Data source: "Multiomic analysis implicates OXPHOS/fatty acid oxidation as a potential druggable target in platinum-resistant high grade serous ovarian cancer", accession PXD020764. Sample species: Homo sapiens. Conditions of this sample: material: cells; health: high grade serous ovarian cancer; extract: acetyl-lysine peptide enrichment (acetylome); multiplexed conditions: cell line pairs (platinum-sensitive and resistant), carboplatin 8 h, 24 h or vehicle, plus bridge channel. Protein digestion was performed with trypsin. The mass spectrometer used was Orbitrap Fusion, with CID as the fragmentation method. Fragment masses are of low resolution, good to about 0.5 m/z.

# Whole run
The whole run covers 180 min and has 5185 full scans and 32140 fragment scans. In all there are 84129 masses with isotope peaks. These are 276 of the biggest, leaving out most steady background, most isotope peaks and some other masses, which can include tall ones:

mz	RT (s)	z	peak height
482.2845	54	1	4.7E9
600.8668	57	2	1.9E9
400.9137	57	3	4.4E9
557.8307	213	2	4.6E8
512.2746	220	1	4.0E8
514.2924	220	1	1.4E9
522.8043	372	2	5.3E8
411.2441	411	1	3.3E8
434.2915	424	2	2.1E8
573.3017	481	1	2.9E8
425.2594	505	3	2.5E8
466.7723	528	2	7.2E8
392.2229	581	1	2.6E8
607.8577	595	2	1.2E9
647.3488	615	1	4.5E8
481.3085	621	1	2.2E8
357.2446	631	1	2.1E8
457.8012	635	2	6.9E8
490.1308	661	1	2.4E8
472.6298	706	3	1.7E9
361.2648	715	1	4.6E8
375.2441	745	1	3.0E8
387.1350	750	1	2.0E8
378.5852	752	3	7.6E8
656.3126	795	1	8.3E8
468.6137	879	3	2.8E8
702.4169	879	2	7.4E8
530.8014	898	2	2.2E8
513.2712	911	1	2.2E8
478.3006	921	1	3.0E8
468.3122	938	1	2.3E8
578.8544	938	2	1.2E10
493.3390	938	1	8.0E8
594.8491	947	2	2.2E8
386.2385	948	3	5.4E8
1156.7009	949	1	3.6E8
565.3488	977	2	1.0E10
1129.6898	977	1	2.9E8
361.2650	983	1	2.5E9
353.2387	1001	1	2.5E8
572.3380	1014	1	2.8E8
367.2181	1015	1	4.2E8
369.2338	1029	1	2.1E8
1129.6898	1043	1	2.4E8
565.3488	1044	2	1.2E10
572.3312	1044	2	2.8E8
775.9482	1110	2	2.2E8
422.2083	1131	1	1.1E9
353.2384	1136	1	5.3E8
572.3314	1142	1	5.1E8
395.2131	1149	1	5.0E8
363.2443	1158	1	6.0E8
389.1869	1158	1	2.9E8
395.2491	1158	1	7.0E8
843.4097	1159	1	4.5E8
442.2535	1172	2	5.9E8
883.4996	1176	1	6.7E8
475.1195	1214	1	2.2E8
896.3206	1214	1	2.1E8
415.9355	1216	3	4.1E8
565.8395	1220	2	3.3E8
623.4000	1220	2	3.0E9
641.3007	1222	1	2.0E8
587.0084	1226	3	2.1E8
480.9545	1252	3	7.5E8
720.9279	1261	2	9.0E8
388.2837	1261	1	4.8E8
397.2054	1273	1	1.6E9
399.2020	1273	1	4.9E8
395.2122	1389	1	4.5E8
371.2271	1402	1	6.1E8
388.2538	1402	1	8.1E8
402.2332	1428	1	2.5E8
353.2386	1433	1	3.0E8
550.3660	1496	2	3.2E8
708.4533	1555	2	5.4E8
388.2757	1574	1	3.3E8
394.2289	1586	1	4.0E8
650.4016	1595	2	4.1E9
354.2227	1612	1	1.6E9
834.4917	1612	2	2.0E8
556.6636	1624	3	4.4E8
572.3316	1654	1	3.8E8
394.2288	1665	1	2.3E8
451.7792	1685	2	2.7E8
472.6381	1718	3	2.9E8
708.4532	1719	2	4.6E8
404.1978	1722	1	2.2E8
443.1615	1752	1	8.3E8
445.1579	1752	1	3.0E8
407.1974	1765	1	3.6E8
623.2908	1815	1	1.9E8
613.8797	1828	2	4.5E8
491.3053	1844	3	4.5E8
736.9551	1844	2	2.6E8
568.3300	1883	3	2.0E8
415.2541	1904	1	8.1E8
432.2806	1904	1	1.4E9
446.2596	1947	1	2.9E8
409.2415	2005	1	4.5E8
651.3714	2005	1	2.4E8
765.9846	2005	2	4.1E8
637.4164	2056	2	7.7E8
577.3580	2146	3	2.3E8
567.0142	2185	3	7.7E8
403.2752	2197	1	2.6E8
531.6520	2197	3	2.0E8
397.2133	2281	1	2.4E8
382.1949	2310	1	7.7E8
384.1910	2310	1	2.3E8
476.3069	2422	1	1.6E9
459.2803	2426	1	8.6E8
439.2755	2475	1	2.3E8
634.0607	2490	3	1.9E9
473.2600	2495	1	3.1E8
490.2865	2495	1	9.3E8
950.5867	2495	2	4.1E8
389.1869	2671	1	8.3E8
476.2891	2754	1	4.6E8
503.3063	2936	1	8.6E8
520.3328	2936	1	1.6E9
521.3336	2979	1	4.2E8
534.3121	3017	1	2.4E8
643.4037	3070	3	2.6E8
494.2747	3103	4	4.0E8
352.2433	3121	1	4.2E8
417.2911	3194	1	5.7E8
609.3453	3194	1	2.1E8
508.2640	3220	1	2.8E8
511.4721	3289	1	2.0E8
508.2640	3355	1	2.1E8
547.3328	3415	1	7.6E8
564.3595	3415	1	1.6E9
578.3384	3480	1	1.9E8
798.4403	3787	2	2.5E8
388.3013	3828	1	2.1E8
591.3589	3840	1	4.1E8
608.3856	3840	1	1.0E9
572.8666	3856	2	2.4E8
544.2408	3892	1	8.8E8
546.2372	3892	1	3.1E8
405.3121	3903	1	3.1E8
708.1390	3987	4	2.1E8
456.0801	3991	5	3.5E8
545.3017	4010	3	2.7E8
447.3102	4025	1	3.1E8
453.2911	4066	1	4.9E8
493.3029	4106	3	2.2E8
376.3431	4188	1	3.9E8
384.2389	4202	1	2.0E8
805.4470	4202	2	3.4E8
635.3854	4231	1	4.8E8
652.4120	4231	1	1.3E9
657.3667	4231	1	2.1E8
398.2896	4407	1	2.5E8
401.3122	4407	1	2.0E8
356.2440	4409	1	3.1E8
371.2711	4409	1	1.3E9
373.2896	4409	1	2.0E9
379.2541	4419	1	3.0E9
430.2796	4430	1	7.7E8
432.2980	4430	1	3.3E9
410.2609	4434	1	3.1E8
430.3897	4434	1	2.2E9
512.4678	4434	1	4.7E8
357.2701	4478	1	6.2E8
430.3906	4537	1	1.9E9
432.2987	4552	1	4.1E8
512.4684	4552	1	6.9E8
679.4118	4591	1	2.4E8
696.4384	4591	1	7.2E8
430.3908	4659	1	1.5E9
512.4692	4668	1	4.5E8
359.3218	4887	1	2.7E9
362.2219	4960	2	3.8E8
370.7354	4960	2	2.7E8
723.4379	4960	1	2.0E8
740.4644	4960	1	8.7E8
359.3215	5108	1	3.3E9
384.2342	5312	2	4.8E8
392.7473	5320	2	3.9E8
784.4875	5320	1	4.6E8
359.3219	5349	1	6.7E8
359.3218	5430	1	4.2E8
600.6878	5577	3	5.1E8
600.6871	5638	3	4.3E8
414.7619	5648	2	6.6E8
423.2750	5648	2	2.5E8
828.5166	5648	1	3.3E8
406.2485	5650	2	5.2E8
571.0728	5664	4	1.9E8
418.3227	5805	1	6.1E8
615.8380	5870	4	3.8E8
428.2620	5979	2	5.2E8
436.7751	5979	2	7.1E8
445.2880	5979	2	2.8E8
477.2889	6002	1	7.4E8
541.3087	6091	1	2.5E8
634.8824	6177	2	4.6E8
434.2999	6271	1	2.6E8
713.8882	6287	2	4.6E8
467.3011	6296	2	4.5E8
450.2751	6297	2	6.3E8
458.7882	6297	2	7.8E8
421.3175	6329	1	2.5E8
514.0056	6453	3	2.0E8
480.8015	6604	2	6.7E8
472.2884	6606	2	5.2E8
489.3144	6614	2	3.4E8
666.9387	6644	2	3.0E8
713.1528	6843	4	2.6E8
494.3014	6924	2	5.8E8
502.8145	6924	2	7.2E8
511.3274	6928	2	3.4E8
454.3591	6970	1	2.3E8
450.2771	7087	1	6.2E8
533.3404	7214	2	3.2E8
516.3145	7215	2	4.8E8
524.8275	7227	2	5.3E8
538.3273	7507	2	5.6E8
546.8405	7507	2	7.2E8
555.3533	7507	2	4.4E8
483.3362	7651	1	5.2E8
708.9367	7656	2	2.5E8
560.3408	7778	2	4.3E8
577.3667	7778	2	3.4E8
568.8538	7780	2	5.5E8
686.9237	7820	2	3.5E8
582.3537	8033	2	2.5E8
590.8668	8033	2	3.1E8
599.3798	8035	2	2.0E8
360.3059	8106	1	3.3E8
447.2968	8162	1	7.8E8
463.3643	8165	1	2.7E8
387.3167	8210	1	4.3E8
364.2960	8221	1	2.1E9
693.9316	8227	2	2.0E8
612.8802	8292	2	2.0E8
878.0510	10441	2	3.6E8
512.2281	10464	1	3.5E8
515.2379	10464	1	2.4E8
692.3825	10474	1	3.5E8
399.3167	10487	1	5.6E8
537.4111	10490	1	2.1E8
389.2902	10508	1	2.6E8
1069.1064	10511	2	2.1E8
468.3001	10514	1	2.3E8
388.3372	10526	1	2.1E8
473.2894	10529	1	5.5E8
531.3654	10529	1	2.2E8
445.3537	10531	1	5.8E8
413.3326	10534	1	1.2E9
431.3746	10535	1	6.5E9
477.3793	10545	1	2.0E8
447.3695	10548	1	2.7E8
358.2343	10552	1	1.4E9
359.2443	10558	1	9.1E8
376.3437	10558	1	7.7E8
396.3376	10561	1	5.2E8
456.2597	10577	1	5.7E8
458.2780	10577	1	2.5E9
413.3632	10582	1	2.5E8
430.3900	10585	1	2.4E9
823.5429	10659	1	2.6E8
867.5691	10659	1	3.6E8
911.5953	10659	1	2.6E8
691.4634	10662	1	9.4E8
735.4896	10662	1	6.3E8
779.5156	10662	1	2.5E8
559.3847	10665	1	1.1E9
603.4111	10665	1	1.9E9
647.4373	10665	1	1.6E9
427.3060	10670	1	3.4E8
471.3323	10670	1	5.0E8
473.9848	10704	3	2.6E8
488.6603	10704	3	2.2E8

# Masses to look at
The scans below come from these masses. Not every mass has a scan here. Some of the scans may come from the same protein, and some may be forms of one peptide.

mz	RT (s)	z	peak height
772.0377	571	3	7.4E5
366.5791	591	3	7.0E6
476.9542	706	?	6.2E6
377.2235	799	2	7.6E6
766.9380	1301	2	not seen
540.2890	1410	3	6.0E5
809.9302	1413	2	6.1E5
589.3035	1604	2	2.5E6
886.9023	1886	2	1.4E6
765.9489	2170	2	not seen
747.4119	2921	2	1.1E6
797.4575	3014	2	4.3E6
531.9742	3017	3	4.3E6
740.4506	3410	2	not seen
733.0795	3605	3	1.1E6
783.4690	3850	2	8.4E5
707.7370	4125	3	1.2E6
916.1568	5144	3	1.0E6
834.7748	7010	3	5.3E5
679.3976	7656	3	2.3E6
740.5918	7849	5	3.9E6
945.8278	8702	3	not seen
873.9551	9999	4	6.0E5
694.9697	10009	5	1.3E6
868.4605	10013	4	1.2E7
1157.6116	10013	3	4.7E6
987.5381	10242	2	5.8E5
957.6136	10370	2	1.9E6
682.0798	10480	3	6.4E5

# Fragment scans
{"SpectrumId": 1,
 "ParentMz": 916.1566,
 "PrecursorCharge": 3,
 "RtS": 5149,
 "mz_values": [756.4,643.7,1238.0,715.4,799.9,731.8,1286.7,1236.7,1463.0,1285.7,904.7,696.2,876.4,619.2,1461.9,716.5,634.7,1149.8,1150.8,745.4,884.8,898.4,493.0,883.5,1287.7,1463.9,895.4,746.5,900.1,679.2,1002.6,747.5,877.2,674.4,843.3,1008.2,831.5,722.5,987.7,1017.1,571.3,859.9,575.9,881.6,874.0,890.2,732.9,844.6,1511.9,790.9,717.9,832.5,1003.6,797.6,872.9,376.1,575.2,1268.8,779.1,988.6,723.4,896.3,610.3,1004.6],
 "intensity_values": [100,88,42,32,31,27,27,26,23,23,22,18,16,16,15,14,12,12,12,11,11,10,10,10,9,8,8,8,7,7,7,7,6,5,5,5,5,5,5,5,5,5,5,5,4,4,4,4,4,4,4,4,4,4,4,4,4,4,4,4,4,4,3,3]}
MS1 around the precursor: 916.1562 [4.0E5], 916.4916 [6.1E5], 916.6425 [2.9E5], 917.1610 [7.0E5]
Fragment assignments: y1 +K(tmt) 376.1, y4 +PNQ 715.4, y5 +Q 843.3, y7 +GS 987.7, y11 1285.7, y11++ 643.7, y15++ 799.9, y16++ +F 872.9, b4 674.4, b5 +A 745.4, b7 +SK(ac) 1002.6, b8 +F 1149.8, b9 +S 1236.7, b9++ 619.2, b11++ +PG 696.2, b12 +A 1461.9, b12++ 731.8, b7-H2O++ 493.0, y11-H2O++ or y11-NH3++ 634.7, y4 M+1 716.5, y7 M+1 988.6, b7 M+1 1003.6
Candidate: (tmt)-FTPVASK(ac)FSPGAPGGSGSQPNQK(tmt) (prob. 0.99)
Protein: Zyxin (ZYX, Q15942)

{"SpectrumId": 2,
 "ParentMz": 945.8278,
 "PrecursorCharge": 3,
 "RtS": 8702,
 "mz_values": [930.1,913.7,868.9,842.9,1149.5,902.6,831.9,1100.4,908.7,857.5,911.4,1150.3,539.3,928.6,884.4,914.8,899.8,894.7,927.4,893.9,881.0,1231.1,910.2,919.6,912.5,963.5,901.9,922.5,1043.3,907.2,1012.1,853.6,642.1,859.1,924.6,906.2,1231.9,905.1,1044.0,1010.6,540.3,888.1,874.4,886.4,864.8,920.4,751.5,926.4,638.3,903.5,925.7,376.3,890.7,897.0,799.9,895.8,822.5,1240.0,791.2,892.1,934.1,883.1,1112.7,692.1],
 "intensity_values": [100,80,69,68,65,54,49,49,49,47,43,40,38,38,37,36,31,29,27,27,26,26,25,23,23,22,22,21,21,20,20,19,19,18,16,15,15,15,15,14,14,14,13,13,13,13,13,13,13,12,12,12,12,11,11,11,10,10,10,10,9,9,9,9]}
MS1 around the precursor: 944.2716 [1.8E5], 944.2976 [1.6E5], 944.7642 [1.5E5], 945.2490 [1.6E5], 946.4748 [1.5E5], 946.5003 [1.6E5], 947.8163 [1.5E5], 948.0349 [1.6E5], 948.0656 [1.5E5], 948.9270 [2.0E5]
Fragment assignments: y1 +K(tmt) 376.3, y2 +Y 539.3, y3 +V 638.3, y4 +L 751.5, y5 +C(cam) 911.4, y6 +V 1010.6, b9++ 642.1, b12++ +VTD 799.9, b14++ +DL 913.7, b16++ +VC(cam) 1043.3, b18++ +LV 1149.5, b19++ +Y 1231.1, b6 or y12-H2O++ 853.6, y2 M+1 540.3, y5 M+1 912.5
Candidate: (tmt)-HSDGNLC(cam)VK(ac)VTDDLVC(cam)LVYK(tmt) (prob. 0.99)
Protein: Signal recognition particle 9 kDa protein (SRP9, P49458)

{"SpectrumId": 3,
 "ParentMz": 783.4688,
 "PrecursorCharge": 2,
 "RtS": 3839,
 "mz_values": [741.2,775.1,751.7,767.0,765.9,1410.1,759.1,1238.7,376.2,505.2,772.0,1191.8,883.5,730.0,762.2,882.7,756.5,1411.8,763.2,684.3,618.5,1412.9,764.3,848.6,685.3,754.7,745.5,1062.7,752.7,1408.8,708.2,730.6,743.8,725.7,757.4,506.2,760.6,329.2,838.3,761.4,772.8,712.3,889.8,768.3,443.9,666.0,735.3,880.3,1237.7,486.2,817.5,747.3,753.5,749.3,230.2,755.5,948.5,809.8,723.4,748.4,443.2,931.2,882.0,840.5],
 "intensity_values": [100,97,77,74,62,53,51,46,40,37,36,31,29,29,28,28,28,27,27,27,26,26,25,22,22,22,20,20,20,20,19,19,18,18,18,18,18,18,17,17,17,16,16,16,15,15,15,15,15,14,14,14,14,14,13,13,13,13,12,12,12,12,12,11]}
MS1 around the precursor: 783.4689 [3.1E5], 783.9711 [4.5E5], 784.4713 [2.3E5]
Fragment assignments: y1 +K(tmt) 376.2, y2 +E 505.2, y3 +I 618.5, y5 +TY 882.7, y8 +NAK(ac) 1237.7, b1 +(tmt)-V 329.2, b2 +N 443.2, b4 +AK(ac) 684.3, b6 +TY 948.5, b5-NH3 768.3, a3 486.2
Candidate: (tmt)-VNAK(ac)TYIEK(tmt) (prob. 0.99)
Protein: Nuclear speckle splicing regulatory protein 1 (NSRP1, Q9H0G5)

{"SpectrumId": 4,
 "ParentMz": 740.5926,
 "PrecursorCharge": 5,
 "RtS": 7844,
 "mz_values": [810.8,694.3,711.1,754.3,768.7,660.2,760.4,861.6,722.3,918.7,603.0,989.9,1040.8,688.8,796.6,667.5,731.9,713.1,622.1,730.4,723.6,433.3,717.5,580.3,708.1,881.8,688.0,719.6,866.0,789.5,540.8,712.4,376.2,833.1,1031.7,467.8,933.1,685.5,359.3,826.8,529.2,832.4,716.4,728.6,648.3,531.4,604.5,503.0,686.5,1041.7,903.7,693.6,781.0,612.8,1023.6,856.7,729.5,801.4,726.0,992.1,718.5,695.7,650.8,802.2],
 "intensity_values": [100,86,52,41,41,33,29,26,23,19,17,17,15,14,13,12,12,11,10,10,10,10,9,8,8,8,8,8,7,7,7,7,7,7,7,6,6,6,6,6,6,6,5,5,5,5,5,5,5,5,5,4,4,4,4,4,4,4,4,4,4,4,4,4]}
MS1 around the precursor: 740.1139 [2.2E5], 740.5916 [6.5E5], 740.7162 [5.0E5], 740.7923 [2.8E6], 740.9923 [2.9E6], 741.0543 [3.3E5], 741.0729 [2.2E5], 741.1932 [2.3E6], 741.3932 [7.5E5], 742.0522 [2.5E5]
Fragment assignments: y1 +K(tmt) 376.2, y2 +G 433.3, y3 +F 580.3, y4 +H 717.5, y8++ 603.0, y9++ +E 667.5, y10++ +S 711.1, y11++ +D 768.7, y12++ +W 861.6, y13++ +N 918.7, y14++ +F 992.1, y15+++ +P 694.3, y16+++ +I 731.9, b3 +(tmt)-QVF 604.5, b5 +GQ 789.5, b11++ 754.3, b12++ +I 810.8, b15++ +PFN 989.9, b15+++ 660.2, b16+++ +W 722.3, b17+++ +D 760.4, y15++ or b24+++ 1040.8, y4 M+1 718.5
Candidate: (tmt)-QVFGQTTIHQHIPFNWDSEFVQLHFGK(tmt) (prob. 0.99)
Protein: Electrogenic aspartate/glutamate antiporter SLC25A13, mitochondrial (SLC25A13, Q9UJS0)

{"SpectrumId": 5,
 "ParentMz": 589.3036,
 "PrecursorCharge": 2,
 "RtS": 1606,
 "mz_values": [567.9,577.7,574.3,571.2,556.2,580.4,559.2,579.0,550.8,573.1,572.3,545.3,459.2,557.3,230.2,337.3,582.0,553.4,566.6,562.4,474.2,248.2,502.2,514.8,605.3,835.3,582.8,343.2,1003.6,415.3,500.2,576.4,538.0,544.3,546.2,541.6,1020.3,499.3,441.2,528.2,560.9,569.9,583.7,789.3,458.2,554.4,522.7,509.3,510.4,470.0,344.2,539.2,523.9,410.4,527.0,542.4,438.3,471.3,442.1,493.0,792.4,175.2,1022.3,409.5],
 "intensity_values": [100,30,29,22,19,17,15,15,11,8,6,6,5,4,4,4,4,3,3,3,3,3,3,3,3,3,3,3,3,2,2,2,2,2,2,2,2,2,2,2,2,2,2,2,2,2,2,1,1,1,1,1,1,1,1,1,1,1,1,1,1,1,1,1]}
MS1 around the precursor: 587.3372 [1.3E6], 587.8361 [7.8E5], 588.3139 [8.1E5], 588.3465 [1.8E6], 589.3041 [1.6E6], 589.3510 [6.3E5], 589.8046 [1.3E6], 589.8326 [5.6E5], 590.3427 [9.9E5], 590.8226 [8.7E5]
Fragment assignments: -
Candidate: not identified

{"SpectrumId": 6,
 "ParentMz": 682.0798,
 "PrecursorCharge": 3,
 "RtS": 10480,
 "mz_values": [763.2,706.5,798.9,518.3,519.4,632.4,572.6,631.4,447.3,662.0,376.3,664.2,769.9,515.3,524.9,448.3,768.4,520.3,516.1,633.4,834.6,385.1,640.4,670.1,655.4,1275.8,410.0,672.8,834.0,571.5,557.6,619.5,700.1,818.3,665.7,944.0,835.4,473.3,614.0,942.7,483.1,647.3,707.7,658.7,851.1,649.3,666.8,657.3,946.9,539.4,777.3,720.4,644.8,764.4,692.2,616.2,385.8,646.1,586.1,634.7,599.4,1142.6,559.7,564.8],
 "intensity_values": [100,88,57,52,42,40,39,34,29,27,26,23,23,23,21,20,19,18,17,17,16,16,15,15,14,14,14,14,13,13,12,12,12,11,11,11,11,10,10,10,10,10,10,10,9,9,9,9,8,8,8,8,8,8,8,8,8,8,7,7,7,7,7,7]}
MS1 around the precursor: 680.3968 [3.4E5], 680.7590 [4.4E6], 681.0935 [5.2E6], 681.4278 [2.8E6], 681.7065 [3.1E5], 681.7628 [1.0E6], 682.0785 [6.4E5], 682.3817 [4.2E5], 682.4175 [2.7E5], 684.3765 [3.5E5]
Fragment assignments: -
Candidate: unknown

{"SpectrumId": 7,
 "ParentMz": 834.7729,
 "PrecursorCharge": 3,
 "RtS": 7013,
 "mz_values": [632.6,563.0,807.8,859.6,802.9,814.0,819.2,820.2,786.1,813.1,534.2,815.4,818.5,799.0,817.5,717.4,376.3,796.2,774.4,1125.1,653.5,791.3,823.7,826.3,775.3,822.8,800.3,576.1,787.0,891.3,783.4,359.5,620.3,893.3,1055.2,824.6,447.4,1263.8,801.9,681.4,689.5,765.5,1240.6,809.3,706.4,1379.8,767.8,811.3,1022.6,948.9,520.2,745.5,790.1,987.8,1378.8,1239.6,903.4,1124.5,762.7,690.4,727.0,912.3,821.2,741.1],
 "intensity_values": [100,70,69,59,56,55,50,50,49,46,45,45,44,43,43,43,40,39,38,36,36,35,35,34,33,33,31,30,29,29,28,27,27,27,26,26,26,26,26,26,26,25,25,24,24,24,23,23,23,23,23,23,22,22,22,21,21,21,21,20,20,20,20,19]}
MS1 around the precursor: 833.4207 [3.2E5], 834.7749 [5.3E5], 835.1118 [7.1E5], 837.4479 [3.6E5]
Fragment assignments: y1 +K(tmt) 376.3, y2 +A 447.4, y3 +S 534.2, y4 +F 681.4, y6 +AC(cam) 912.3, y8 +PD 1124.5, y8++ 563.0, y9 +D 1239.6, y9++ 620.3, y11++ +QI 741.1, b5 689.5, b6 +K(ac) 859.6, b7 +Y 1022.6, b8++ +Q 576.1, b9 +I 1263.8, b9++ 632.6, b10 +D 1378.8, b12++ +PD 796.2, b10 M+1 1379.8
Candidate: (tmt)-FGIAAK(ac)YQIDPDAC(cam)FSAK(tmt) (prob. 0.99)
Protein: Non-selective voltage-gated ion channel VDAC1 (VDAC1, P21796)

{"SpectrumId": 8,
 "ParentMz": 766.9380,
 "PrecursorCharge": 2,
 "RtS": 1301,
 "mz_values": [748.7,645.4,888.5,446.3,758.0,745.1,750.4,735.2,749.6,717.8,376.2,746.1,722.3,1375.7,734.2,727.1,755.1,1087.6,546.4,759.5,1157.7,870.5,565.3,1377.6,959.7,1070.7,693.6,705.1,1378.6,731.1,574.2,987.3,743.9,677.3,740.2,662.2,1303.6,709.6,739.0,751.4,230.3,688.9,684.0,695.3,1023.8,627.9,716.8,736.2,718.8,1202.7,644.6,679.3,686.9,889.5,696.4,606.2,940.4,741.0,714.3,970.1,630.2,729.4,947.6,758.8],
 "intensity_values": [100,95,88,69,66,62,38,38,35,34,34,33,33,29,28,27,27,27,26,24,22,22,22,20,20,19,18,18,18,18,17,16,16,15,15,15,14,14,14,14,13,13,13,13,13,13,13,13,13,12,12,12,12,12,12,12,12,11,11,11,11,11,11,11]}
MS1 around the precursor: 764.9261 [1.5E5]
Fragment assignments: y1 +K(tmt) 376.2, y6 959.7, y7 +Q 1087.6, y8 +D 1202.7, b2 +(tmt)-TD 446.3, b3 +Q 574.2, b8 1157.7, y7-NH3 1070.7, y2 or a3 546.4, y3 or b4 645.4, b6-H2O or y5-H2O 870.5, y5 or b6 888.5, precursor-H2O++ 758.0
Candidate: (tmt)-TDQAQDVK(ac)K(tmt) (prob. 0.99)
Protein: Signal recognition particle 9 kDa protein (SRP9, P49458)

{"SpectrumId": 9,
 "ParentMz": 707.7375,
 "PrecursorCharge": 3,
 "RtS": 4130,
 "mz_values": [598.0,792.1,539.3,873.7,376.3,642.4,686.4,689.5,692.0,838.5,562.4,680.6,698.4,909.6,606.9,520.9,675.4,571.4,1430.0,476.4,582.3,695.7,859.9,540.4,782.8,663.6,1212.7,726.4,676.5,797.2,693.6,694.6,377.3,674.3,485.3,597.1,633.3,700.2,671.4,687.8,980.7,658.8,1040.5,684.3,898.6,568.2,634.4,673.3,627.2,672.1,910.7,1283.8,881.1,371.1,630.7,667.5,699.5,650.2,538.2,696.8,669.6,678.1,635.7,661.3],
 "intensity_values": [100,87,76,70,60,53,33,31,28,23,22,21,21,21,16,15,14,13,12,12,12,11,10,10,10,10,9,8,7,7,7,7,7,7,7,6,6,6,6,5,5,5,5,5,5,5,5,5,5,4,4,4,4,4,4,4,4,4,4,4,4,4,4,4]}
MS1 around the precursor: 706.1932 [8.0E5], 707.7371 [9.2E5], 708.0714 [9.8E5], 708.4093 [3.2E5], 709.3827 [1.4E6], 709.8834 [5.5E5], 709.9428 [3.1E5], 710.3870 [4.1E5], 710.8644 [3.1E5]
Fragment assignments: y1 +K(tmt) 376.3, y2 +Y 539.3, y4 +EK(ac) 838.5, y5 +A 909.6, y6 +A 980.7, b5 726.4, b7 +AT 898.6, b8++ +A 485.3, b9 +A 1040.5, b9++ 520.9, b10++ +T 571.4, b11 +A 1212.7, b11++ 606.9, b12 +A 1283.8, b12++ 642.4, b14++ +EK(ac) 792.1, b15++ +Y 873.7, y11-H2O++ 689.5, b8-H2O++ 476.4, b10-H2O++ 562.4, y15+++ or b11-H2O++ 598.0, y11++ or a5 698.4, y1 M+1 377.3, y2 M+1 540.4, y5 M+1 910.7
Candidate: (tmt)-TQPAVATAATAAEK(ac)YK(tmt) (prob. 0.99)
Protein: Methyl-CpG-binding protein 2 (MECP2, P51608)

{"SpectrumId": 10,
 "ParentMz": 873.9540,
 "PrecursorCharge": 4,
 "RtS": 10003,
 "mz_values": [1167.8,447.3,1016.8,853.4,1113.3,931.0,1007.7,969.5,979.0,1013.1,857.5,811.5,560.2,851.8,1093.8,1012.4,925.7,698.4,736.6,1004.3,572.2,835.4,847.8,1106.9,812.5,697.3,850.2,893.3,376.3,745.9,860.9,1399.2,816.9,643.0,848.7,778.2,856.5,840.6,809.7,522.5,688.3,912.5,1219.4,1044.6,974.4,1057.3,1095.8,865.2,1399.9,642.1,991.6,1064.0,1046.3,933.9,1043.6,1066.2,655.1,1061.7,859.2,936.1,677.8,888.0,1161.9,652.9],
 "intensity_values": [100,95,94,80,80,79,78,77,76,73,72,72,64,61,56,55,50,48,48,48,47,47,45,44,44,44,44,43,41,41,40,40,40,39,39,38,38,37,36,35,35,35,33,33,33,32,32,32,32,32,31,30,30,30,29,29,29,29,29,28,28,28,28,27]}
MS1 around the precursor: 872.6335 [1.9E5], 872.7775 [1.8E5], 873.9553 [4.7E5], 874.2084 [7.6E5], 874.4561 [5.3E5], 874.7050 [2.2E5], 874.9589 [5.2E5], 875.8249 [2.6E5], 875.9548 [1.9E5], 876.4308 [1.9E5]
Fragment assignments: -
Candidate: no peptide assigned

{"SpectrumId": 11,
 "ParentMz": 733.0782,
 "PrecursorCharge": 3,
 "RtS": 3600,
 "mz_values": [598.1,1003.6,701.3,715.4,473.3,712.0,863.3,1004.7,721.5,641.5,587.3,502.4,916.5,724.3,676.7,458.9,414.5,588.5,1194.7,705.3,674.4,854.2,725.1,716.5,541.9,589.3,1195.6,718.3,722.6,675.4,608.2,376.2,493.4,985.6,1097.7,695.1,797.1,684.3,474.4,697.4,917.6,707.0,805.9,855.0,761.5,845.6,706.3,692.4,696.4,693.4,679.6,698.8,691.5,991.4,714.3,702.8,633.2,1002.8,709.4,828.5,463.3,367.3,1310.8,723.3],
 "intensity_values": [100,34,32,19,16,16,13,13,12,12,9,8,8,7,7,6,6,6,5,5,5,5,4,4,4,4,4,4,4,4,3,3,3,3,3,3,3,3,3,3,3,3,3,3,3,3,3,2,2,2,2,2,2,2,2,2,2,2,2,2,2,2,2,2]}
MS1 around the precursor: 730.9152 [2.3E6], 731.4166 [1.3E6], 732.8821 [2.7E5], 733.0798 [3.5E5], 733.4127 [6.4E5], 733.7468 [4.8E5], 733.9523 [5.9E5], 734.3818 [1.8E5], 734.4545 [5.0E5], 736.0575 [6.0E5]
Fragment assignments: y1 +K(tmt) 376.2, y2 +P 473.3, y3 +N 587.3, y4 +Q 715.4, y5 +L 828.5, y8 +PGD 1097.7, y9 +P 1194.7, y9++ 598.1, y10++ +S 641.5, b6 845.6, b7 +A 916.5, b8 +S 1003.6, b8++ 502.4, b15++ 863.3, y4-H2O 697.4, b8-H2O 985.6, y2 M+1 474.4, y4 M+1 716.5, b7 M+1 917.6, b8 M+1 1004.7, y9 M+1 1195.6
Candidate: (tmt)-SISASK(ac)ASPPGDLQNPK(tmt) (prob. 0.99)
Protein: DNA fragmentation factor subunit alpha (DFFA, O00273)

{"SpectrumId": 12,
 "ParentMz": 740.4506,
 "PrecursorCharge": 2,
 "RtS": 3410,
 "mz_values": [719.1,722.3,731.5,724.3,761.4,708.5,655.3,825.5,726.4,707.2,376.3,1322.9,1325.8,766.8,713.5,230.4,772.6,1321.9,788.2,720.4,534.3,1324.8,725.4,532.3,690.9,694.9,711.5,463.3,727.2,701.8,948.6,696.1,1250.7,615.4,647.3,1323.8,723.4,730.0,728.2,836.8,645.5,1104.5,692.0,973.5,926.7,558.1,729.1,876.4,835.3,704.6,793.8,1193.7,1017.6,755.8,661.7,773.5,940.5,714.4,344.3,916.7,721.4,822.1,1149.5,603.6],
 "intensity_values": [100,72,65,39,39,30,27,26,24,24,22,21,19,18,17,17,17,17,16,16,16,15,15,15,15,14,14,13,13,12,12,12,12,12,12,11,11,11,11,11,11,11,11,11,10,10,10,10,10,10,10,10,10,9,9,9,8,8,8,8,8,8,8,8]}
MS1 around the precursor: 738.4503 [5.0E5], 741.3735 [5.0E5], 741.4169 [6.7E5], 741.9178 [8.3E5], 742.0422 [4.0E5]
Fragment assignments: y1 +K(tmt) 376.3, y3 +GV 532.3, y4 +L 645.5, y6 +TK(ac) 916.7, y7 +G 973.5, b1 +(tmt)-N 344.3, b5 835.3, b6 +L 948.6, b8 +GV 1104.5, b4-H2O 647.3, precursor-H2O++ 731.5
Candidate: (tmt)-NYGTK(ac)LGVK(tmt) (prob. 0.90)
Protein: ATP-dependent 6-phosphofructokinase, liver type (PFKL, P17858)

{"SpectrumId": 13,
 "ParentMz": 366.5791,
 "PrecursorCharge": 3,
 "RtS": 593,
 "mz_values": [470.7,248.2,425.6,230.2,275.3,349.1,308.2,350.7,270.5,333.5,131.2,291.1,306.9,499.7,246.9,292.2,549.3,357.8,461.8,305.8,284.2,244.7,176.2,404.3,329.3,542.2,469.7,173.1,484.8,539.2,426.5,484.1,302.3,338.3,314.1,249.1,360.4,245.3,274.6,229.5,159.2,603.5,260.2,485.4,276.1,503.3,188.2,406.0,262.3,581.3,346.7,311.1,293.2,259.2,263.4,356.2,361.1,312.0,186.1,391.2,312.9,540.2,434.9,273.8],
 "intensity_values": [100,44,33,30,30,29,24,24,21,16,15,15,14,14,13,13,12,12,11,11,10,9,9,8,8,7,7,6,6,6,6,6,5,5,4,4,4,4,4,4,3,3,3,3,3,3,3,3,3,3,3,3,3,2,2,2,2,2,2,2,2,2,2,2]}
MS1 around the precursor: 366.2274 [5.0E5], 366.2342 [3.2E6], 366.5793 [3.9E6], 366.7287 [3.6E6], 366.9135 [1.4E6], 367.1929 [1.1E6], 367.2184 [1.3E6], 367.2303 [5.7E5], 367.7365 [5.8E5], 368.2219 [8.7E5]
Fragment assignments: -
Candidate: no reliable match

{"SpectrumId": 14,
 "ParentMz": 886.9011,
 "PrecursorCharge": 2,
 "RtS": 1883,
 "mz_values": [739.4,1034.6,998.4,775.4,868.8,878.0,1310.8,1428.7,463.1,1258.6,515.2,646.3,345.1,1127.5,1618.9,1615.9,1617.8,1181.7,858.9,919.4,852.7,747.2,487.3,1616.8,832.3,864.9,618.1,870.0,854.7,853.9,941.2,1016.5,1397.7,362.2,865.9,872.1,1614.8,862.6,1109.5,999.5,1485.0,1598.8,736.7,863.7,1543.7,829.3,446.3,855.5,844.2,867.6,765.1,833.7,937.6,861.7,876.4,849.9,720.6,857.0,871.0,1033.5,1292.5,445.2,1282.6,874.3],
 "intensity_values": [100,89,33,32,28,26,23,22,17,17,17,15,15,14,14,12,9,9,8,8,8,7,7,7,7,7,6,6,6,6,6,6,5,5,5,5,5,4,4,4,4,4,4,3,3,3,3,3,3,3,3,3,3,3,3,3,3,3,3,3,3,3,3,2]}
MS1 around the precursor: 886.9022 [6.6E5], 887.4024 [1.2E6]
Fragment assignments: y5 463.1, y7 +FE 739.4, y10 +GSD 998.4, y11 +E 1127.5, y12 +M 1258.6, y13 +K(ac) 1428.7, b1 +(tmt)-D 345.1, b2 +K(ac) 515.2, b3 +M 646.3, b4 +E 775.4, b5 +G 832.3, b6 +S 919.4, b7 +D 1034.6, b8 +F 1181.7, b9 +E 1310.8, b10 +S 1397.7, b13 +SGG 1598.8, y5-H2O 445.2, y5-NH3 446.3, y11-H2O 1109.5, b7-H2O 1016.5, b9-H2O 1292.5, a2 487.3, a9 1282.6, precursor-H2O++ 878.0, y10 M+1 999.5
Candidate: (tmt)-DK(ac)MEGSDFESSGGR (prob. 0.99)
Protein: Inhibitor of growth protein 5 (ING5, Q8WYH8)

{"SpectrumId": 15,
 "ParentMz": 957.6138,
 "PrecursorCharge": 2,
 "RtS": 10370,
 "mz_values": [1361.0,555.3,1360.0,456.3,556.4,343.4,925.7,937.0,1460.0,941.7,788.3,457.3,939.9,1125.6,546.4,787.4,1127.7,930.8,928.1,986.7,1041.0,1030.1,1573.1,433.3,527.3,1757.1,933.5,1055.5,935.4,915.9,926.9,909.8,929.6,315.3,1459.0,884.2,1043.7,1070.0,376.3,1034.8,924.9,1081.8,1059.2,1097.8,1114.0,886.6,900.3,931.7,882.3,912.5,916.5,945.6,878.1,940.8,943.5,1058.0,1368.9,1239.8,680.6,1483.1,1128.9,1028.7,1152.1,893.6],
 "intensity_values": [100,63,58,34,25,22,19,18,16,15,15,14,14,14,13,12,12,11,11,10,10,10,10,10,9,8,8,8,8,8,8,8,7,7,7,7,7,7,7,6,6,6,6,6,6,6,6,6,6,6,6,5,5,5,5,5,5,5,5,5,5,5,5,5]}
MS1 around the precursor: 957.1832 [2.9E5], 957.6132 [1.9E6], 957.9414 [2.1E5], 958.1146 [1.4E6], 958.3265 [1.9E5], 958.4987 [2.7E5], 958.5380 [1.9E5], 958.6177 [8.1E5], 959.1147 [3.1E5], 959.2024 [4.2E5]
Fragment assignments: y1 +K(tmt) 376.3, y2 +G 433.3, y3 +I 546.4, y6 +GAI 787.4, y7 +V 886.6, y11 1360.0, y11++ 680.6, y12 +V 1459.0, b1 +(tmt)-L 343.4, b2 +L 456.3, b3 +V 555.3, b7 1028.7, b8 +V 1127.7, b11 +GAI 1368.9, a1 315.3, a3 527.3, b2 M+1 457.3, b3 M+1 556.4
Candidate: (tmt)-LLVPTQFVGAIIGK(tmt) (prob. 0.60) or (tmt)-ILVPTQFVGAIIGK(tmt) (prob. 0.35)
The sequence fits with Ile and with Leu.
Protein: Insulin-like growth factor 2 mRNA-binding protein 3 (IGF2BP3, O00425) (or a close relative)

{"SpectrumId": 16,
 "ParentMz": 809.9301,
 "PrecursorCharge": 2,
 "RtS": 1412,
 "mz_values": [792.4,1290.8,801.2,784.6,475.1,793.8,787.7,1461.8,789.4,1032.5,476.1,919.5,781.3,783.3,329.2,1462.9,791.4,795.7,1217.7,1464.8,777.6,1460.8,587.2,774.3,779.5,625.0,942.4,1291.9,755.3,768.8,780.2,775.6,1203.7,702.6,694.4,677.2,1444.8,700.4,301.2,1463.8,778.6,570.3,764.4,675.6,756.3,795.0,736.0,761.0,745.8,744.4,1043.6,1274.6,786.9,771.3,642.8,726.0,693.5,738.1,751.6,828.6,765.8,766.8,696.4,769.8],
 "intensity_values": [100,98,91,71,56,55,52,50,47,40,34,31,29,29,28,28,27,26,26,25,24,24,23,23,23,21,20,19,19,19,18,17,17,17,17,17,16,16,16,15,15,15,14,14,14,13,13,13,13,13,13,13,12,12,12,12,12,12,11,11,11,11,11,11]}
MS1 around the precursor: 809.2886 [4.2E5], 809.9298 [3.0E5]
Fragment assignments: y6 700.4, y7 +Q 828.6, y9 +TN 1043.6, y10 +C(cam) 1203.7, y11 +S 1290.8, b1 +(tmt)-V 329.2, b4 +SC(cam)T 677.2, b5 +N 791.4, b6 +Q 919.5, b7 +L 1032.5, b9 +GQ 1217.7, b10 +G 1274.6, b11 +K(ac) 1444.8, y5-NH3 570.3, b5-NH3 774.3, a1 301.2, precursor-H2O++ 801.2, y11 M+1 1291.9
Candidate: (tmt)-VSC(cam)TNQLGQGK(ac)R (prob. 0.99)
Protein: Mismatch repair endonuclease PMS2 (PMS2, P54278)

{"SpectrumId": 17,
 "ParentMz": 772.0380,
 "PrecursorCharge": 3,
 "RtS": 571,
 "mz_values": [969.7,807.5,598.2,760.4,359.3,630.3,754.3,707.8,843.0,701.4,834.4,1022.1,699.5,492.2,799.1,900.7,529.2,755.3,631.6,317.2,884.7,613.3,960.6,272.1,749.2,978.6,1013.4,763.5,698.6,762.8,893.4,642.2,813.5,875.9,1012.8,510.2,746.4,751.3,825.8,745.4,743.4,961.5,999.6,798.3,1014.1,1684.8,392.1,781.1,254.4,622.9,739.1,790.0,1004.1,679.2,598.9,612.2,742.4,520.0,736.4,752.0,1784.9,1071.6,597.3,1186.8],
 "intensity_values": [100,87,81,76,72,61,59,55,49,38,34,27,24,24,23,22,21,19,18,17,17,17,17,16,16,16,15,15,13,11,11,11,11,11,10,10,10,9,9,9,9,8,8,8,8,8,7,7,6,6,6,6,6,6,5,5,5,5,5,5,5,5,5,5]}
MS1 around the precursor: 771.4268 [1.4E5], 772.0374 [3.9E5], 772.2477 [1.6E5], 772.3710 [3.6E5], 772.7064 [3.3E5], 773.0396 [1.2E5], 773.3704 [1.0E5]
Fragment assignments: y2 +PR 272.1, y3 +S 359.3, y4 +K(ac) 529.2, y5 +T 630.3, y6 +A 701.4, y12++ 679.2, y14++ +SG 751.3, y22++ 999.6, b1 +(tmt)-S 317.2, b9 813.5, b12 +SGN 1071.6, b13 +D 1186.8, b17++ 807.5, b18 +A 1684.8, b18++ 843.0, b19++ +T 893.4, b20++ +K(ac) 978.6, b21++ +S 1022.1, y2-H2O 254.4, y14-H2O++ 742.4, b4-H2O 510.2, b16-H2O++ 762.8, b17-H2O++ 798.3, b19-H2O++ 884.7, b20-H2O++ 969.7, y5-NH3 or y11-H2O++ 613.3, b6 or b14-H2O++ 642.2, y13++ or b15++ 707.8, y8 or b10 900.7, b21-H2O++ or b21-NH3++ 1013.4
Candidate: (tmt)-SPGGGGGGGSGNDNNQAATK(ac)SPR (prob. 0.99)
Protein: CREB/ATF bZIP transcription factor (CREBZF, Q9NS37)

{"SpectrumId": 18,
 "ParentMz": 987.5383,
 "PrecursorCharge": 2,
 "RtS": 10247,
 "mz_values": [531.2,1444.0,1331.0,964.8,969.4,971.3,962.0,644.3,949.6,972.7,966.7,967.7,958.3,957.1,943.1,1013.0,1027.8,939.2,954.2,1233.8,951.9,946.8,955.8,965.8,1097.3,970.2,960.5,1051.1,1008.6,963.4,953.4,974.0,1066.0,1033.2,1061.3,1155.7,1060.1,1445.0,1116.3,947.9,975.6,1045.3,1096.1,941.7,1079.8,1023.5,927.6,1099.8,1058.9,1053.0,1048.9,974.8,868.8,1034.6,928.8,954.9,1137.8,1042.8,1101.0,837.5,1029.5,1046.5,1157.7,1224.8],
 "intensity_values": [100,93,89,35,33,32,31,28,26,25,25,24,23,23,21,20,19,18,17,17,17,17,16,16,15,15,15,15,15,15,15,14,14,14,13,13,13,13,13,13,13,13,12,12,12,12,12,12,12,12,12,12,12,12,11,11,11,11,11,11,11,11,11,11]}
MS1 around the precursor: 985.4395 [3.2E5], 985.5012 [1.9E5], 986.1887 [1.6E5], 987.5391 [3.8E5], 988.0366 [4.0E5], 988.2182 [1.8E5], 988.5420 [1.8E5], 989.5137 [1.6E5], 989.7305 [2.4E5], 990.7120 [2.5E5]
Fragment assignments: y6 837.5, y7 +W 1023.5, y9 +PL 1233.8, y10 +P 1331.0, y11 +L 1444.0, b3 +(tmt)-EGD 531.2, b4 +L 644.3, b7 +PPL 951.9, b8 +W 1137.8, y11 M+1 1445.0
Candidate: (tmt)-EGDLPPLWWYIVTR (prob. 0.50) or other (prob. 0.50)
Protein: NADH dehydrogenase [ubiquinone] 1 beta subcomplex subunit 9 (NDUFB9, Q9Y6M9), if the peptide is right

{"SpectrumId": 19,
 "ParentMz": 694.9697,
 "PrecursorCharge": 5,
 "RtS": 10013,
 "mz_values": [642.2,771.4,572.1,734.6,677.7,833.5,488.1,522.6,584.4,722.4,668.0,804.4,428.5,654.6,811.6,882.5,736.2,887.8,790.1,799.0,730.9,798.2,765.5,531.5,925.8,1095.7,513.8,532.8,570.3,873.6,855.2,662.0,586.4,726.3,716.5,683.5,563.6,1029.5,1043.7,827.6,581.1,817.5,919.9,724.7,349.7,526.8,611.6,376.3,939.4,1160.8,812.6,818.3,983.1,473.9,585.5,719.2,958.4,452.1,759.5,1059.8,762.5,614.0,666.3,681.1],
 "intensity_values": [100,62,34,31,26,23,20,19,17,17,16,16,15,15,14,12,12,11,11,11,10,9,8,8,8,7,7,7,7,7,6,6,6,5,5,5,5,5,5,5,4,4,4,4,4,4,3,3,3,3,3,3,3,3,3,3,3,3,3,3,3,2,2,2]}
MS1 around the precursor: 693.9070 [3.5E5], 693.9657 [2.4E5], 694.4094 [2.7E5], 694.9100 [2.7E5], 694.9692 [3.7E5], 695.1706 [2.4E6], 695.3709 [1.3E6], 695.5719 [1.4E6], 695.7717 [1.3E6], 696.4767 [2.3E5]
Fragment assignments: y1 +K(tmt) 376.3, y9++ 642.2, y10++ +A 677.7, y11++ +N 734.6, y15+++ 668.0, y16+++ +Y 722.4, y17+++ +F 771.4, y18+++ +V 804.4, y19+++ +S 833.5, y20+++ +Y 887.8, b4 584.4, b6 +LN 811.6, b7++ +Y 488.1, b9 +SV 1160.8, b10++ +F 654.6, b11++ +Y 736.2, b13++ +YE 882.5, y18-H2O+++ or y12++ 798.2, b4 M+1 585.5, b6 M+1 812.6
Candidate: (tmt)-LGLALNYSVFYYEIQNAPEQAC(cam)HLAK(tmt) (prob. 0.99)
Protein: 14-3-3 protein gamma (YWHAG, P61981)

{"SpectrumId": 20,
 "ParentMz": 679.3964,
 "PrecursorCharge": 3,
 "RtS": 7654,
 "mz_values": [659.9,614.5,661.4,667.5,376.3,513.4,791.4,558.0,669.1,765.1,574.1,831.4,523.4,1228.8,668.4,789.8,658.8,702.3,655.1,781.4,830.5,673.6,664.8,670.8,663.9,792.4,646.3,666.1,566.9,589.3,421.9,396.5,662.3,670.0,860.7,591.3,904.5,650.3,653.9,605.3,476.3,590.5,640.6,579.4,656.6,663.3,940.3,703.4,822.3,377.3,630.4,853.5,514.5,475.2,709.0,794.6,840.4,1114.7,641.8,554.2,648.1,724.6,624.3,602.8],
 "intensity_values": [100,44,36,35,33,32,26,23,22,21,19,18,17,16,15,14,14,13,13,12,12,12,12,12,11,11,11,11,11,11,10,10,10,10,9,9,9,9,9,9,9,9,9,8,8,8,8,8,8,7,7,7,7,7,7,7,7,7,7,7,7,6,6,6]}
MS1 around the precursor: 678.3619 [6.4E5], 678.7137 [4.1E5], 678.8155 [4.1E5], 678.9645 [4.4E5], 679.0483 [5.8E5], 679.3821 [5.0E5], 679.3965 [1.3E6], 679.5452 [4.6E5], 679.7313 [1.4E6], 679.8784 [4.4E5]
Fragment assignments: y1 +K(tmt) 376.3, y2 +H 513.4, y4 +MF 791.4, y4++ 396.5, y5 +L 904.5, y9++ 624.3, y10++ +S 667.5, y11++ +L 724.6, y12++ +L 781.4, y13++ +V 830.5, y13+++ 554.2, b2 +(tmt)-FV 476.3, b3 +L 589.3, b6 +LSA 860.7, b8++ +QG 523.4, b9++ +S 566.9, b13++ 831.4, b9-H2O 1114.7, b9-H2O++ 558.0, b10-H2O++ 614.5, precursor-H2O+++ 673.6, y4 M+1 792.4
Candidate: (tmt)-FVLLSAQGSLMFHK(tmt) (prob. 0.99)
Protein: Nuclear pore complex protein Nup155 (NUP155, O75694)

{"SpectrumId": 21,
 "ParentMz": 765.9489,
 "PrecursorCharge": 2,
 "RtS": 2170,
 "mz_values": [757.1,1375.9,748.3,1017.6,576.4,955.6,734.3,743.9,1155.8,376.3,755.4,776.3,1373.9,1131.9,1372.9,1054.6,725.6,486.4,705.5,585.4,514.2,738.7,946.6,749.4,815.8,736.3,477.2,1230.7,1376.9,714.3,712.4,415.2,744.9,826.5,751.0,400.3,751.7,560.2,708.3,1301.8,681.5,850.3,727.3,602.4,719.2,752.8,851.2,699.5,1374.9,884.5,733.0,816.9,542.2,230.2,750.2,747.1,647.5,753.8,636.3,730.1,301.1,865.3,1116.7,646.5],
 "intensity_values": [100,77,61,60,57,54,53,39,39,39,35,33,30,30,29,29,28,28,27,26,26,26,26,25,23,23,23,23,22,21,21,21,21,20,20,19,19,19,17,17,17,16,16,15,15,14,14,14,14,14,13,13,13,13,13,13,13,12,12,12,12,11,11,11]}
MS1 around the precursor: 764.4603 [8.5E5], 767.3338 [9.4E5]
Fragment assignments: y1 +K(tmt) 376.3, y3 +AE 576.4, y4 +E 705.5, y5 +A 776.3, y6 +K(ac) 946.6, y7 +A 1017.6, y8 +V 1116.7, y9 +N 1230.7, b1 +(tmt)-A 301.1, b2 +N 415.2, b3 +V 514.2, b4 +A 585.4, b5 +K(ac) 755.4, b6 +A 826.5, b7 +E 955.6, b9 +AE 1155.8, a3 486.4, precursor-H2O++ 757.1
Candidate: (tmt)-ANVAK(ac)AEAEK(tmt) (prob. 0.99)
Protein: Large ribosomal subunit protein bL12m (MRPL12, P52815)

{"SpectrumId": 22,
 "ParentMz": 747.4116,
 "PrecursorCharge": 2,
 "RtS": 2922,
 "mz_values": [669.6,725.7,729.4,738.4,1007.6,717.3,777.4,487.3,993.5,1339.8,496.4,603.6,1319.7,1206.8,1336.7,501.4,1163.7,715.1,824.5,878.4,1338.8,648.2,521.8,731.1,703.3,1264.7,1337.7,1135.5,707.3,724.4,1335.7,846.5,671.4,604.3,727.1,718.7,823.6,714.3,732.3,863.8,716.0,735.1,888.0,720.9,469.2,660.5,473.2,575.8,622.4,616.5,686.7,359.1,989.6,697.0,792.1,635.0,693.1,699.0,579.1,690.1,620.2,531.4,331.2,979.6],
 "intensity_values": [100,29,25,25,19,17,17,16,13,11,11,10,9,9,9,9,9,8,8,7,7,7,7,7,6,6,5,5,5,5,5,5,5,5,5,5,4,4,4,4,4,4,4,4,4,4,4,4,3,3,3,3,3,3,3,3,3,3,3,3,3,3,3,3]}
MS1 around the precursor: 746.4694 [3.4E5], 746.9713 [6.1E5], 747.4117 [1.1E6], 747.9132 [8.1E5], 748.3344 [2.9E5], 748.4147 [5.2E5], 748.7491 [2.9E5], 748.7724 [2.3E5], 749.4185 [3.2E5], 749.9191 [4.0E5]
Fragment assignments: y4 487.3, y5 +E 616.5, y6 +T 717.3, y7 +E 846.5, y8 +F 993.5, y9 +K(ac) 1163.7, b1 +(tmt)-T 331.2, b2 +K(ac) 501.4, b4 +FE 777.4, b5 +T 878.4, b6 +E 1007.6, b7 +Q 1135.5, b8 +A 1206.8, b9 +L 1319.7, b6-H2O 989.6, a2 473.2, precursor-H2O++ 738.4
Candidate: (tmt)-TK(ac)FETEQALR (prob. 0.99)
Protein: Keratin, type I cytoskeletal 19 (KRT19, P08727) (or a close relative)

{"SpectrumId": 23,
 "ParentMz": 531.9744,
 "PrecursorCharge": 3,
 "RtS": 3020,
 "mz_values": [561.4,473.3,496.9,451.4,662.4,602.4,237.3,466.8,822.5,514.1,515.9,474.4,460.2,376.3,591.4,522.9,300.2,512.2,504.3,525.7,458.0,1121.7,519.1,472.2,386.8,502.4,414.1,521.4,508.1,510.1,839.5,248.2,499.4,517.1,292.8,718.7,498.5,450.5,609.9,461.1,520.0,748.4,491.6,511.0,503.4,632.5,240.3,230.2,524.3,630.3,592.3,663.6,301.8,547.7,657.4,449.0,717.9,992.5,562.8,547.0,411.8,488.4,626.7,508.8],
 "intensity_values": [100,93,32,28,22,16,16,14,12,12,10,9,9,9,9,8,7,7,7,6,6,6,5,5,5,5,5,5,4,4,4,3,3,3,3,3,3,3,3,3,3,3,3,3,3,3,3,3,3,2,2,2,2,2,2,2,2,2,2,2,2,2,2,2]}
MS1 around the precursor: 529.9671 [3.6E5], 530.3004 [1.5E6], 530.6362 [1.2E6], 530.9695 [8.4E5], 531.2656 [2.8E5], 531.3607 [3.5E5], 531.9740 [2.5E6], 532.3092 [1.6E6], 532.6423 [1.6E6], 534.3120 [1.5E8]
Fragment assignments: y1 +K(tmt) 376.3, y2 +P 473.3, y2++ 237.3, y3 +E 602.4, y3++ 301.8, y4++ +K(ac) 386.8, y5++ +C(cam) 466.8, y6++ +A 502.4, b3 +(tmt)-YVV 591.4, b4 +A 662.4, b5 +C(cam) 822.5, b5++ 411.8, b6 +K(ac) 992.5, b6++ 496.9, b7 +E 1121.7, b7++ 561.4, b8++ +P 609.9, y2 M+1 474.4, b4 M+1 663.6
Candidate: (tmt)-YVVAC(cam)K(ac)EPK(tmt) (prob. 0.99)
Protein: SAGA-associated factor 29 (SGF29, Q96ES7)

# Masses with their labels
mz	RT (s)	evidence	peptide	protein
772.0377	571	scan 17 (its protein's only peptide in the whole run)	(tmt)-SPGGGGGGGSGNDNNQAATK(ac)SPR	CREBZF (rests on one peptide)
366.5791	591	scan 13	unlabelled	-
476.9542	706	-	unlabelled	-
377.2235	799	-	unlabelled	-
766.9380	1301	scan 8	(tmt)-TDQAQDVK(ac)K(tmt)	SRP9
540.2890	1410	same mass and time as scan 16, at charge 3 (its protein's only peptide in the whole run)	(tmt)-VSC(cam)TNQLGQGK(ac)R	PMS2 (rests on one peptide)
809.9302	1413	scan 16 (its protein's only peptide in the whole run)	(tmt)-VSC(cam)TNQLGQGK(ac)R	PMS2 (rests on one peptide)
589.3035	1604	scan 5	unlabelled	-
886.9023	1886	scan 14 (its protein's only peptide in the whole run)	(tmt)-DK(ac)MEGSDFESSGGR	ING5 (rests on one peptide)
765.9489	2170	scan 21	(tmt)-ANVAK(ac)AEAEK(tmt)	MRPL12
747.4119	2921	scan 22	(tmt)-TK(ac)FETEQALR	KRT19 (or a close relative)
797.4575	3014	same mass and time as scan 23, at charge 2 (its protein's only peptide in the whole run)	(tmt)-YVVAC(cam)K(ac)EPK(tmt)	SGF29 (rests on one peptide)
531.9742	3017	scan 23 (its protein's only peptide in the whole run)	(tmt)-YVVAC(cam)K(ac)EPK(tmt)	SGF29 (rests on one peptide)
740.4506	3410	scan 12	(tmt)-NYGTK(ac)LGVK(tmt)	PFKL
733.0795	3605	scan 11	(tmt)-SISASK(ac)ASPPGDLQNPK(tmt)	DFFA
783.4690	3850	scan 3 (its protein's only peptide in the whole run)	(tmt)-VNAK(ac)TYIEK(tmt)	NSRP1 (rests on one peptide)
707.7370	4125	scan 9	(tmt)-TQPAVATAATAAEK(ac)YK(tmt)	MECP2
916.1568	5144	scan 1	(tmt)-FTPVASK(ac)FSPGAPGGSGSQPNQK(tmt)	ZYX
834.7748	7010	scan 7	(tmt)-FGIAAK(ac)YQIDPDAC(cam)FSAK(tmt)	VDAC1
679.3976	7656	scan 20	(tmt)-FVLLSAQGSLMFHK(tmt)	NUP155
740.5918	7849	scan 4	(tmt)-QVFGQTTIHQHIPFNWDSEFVQLHFGK(tmt)	SLC25A13
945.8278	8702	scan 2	(tmt)-HSDGNLC(cam)VK(ac)VTDDLVC(cam)LVYK(tmt)	SRP9
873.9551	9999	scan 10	unlabelled	-
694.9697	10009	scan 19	(tmt)-LGLALNYSVFYYEIQNAPEQAC(cam)HLAK(tmt)	YWHAG
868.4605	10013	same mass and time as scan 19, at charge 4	(tmt)-LGLALNYSVFYYEIQNAPEQAC(cam)HLAK(tmt)	YWHAG
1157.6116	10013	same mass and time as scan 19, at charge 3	(tmt)-LGLALNYSVFYYEIQNAPEQAC(cam)HLAK(tmt)	YWHAG
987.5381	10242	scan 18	(tmt)-EGDLPPLWWYIVTR (uncertain)	NDUFB9, if the peptide is right
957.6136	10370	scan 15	(tmt)-LLVPTQFVGAIIGK(tmt) (I or L uncertain)	IGF2BP3 (or a close relative)
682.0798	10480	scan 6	unlabelled	-

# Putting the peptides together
- Scans 2 and 8: 2 peptides of Signal recognition particle 9 kDa protein (SRP9, P49458). These scans cover residues 33-61 of its 86 residues.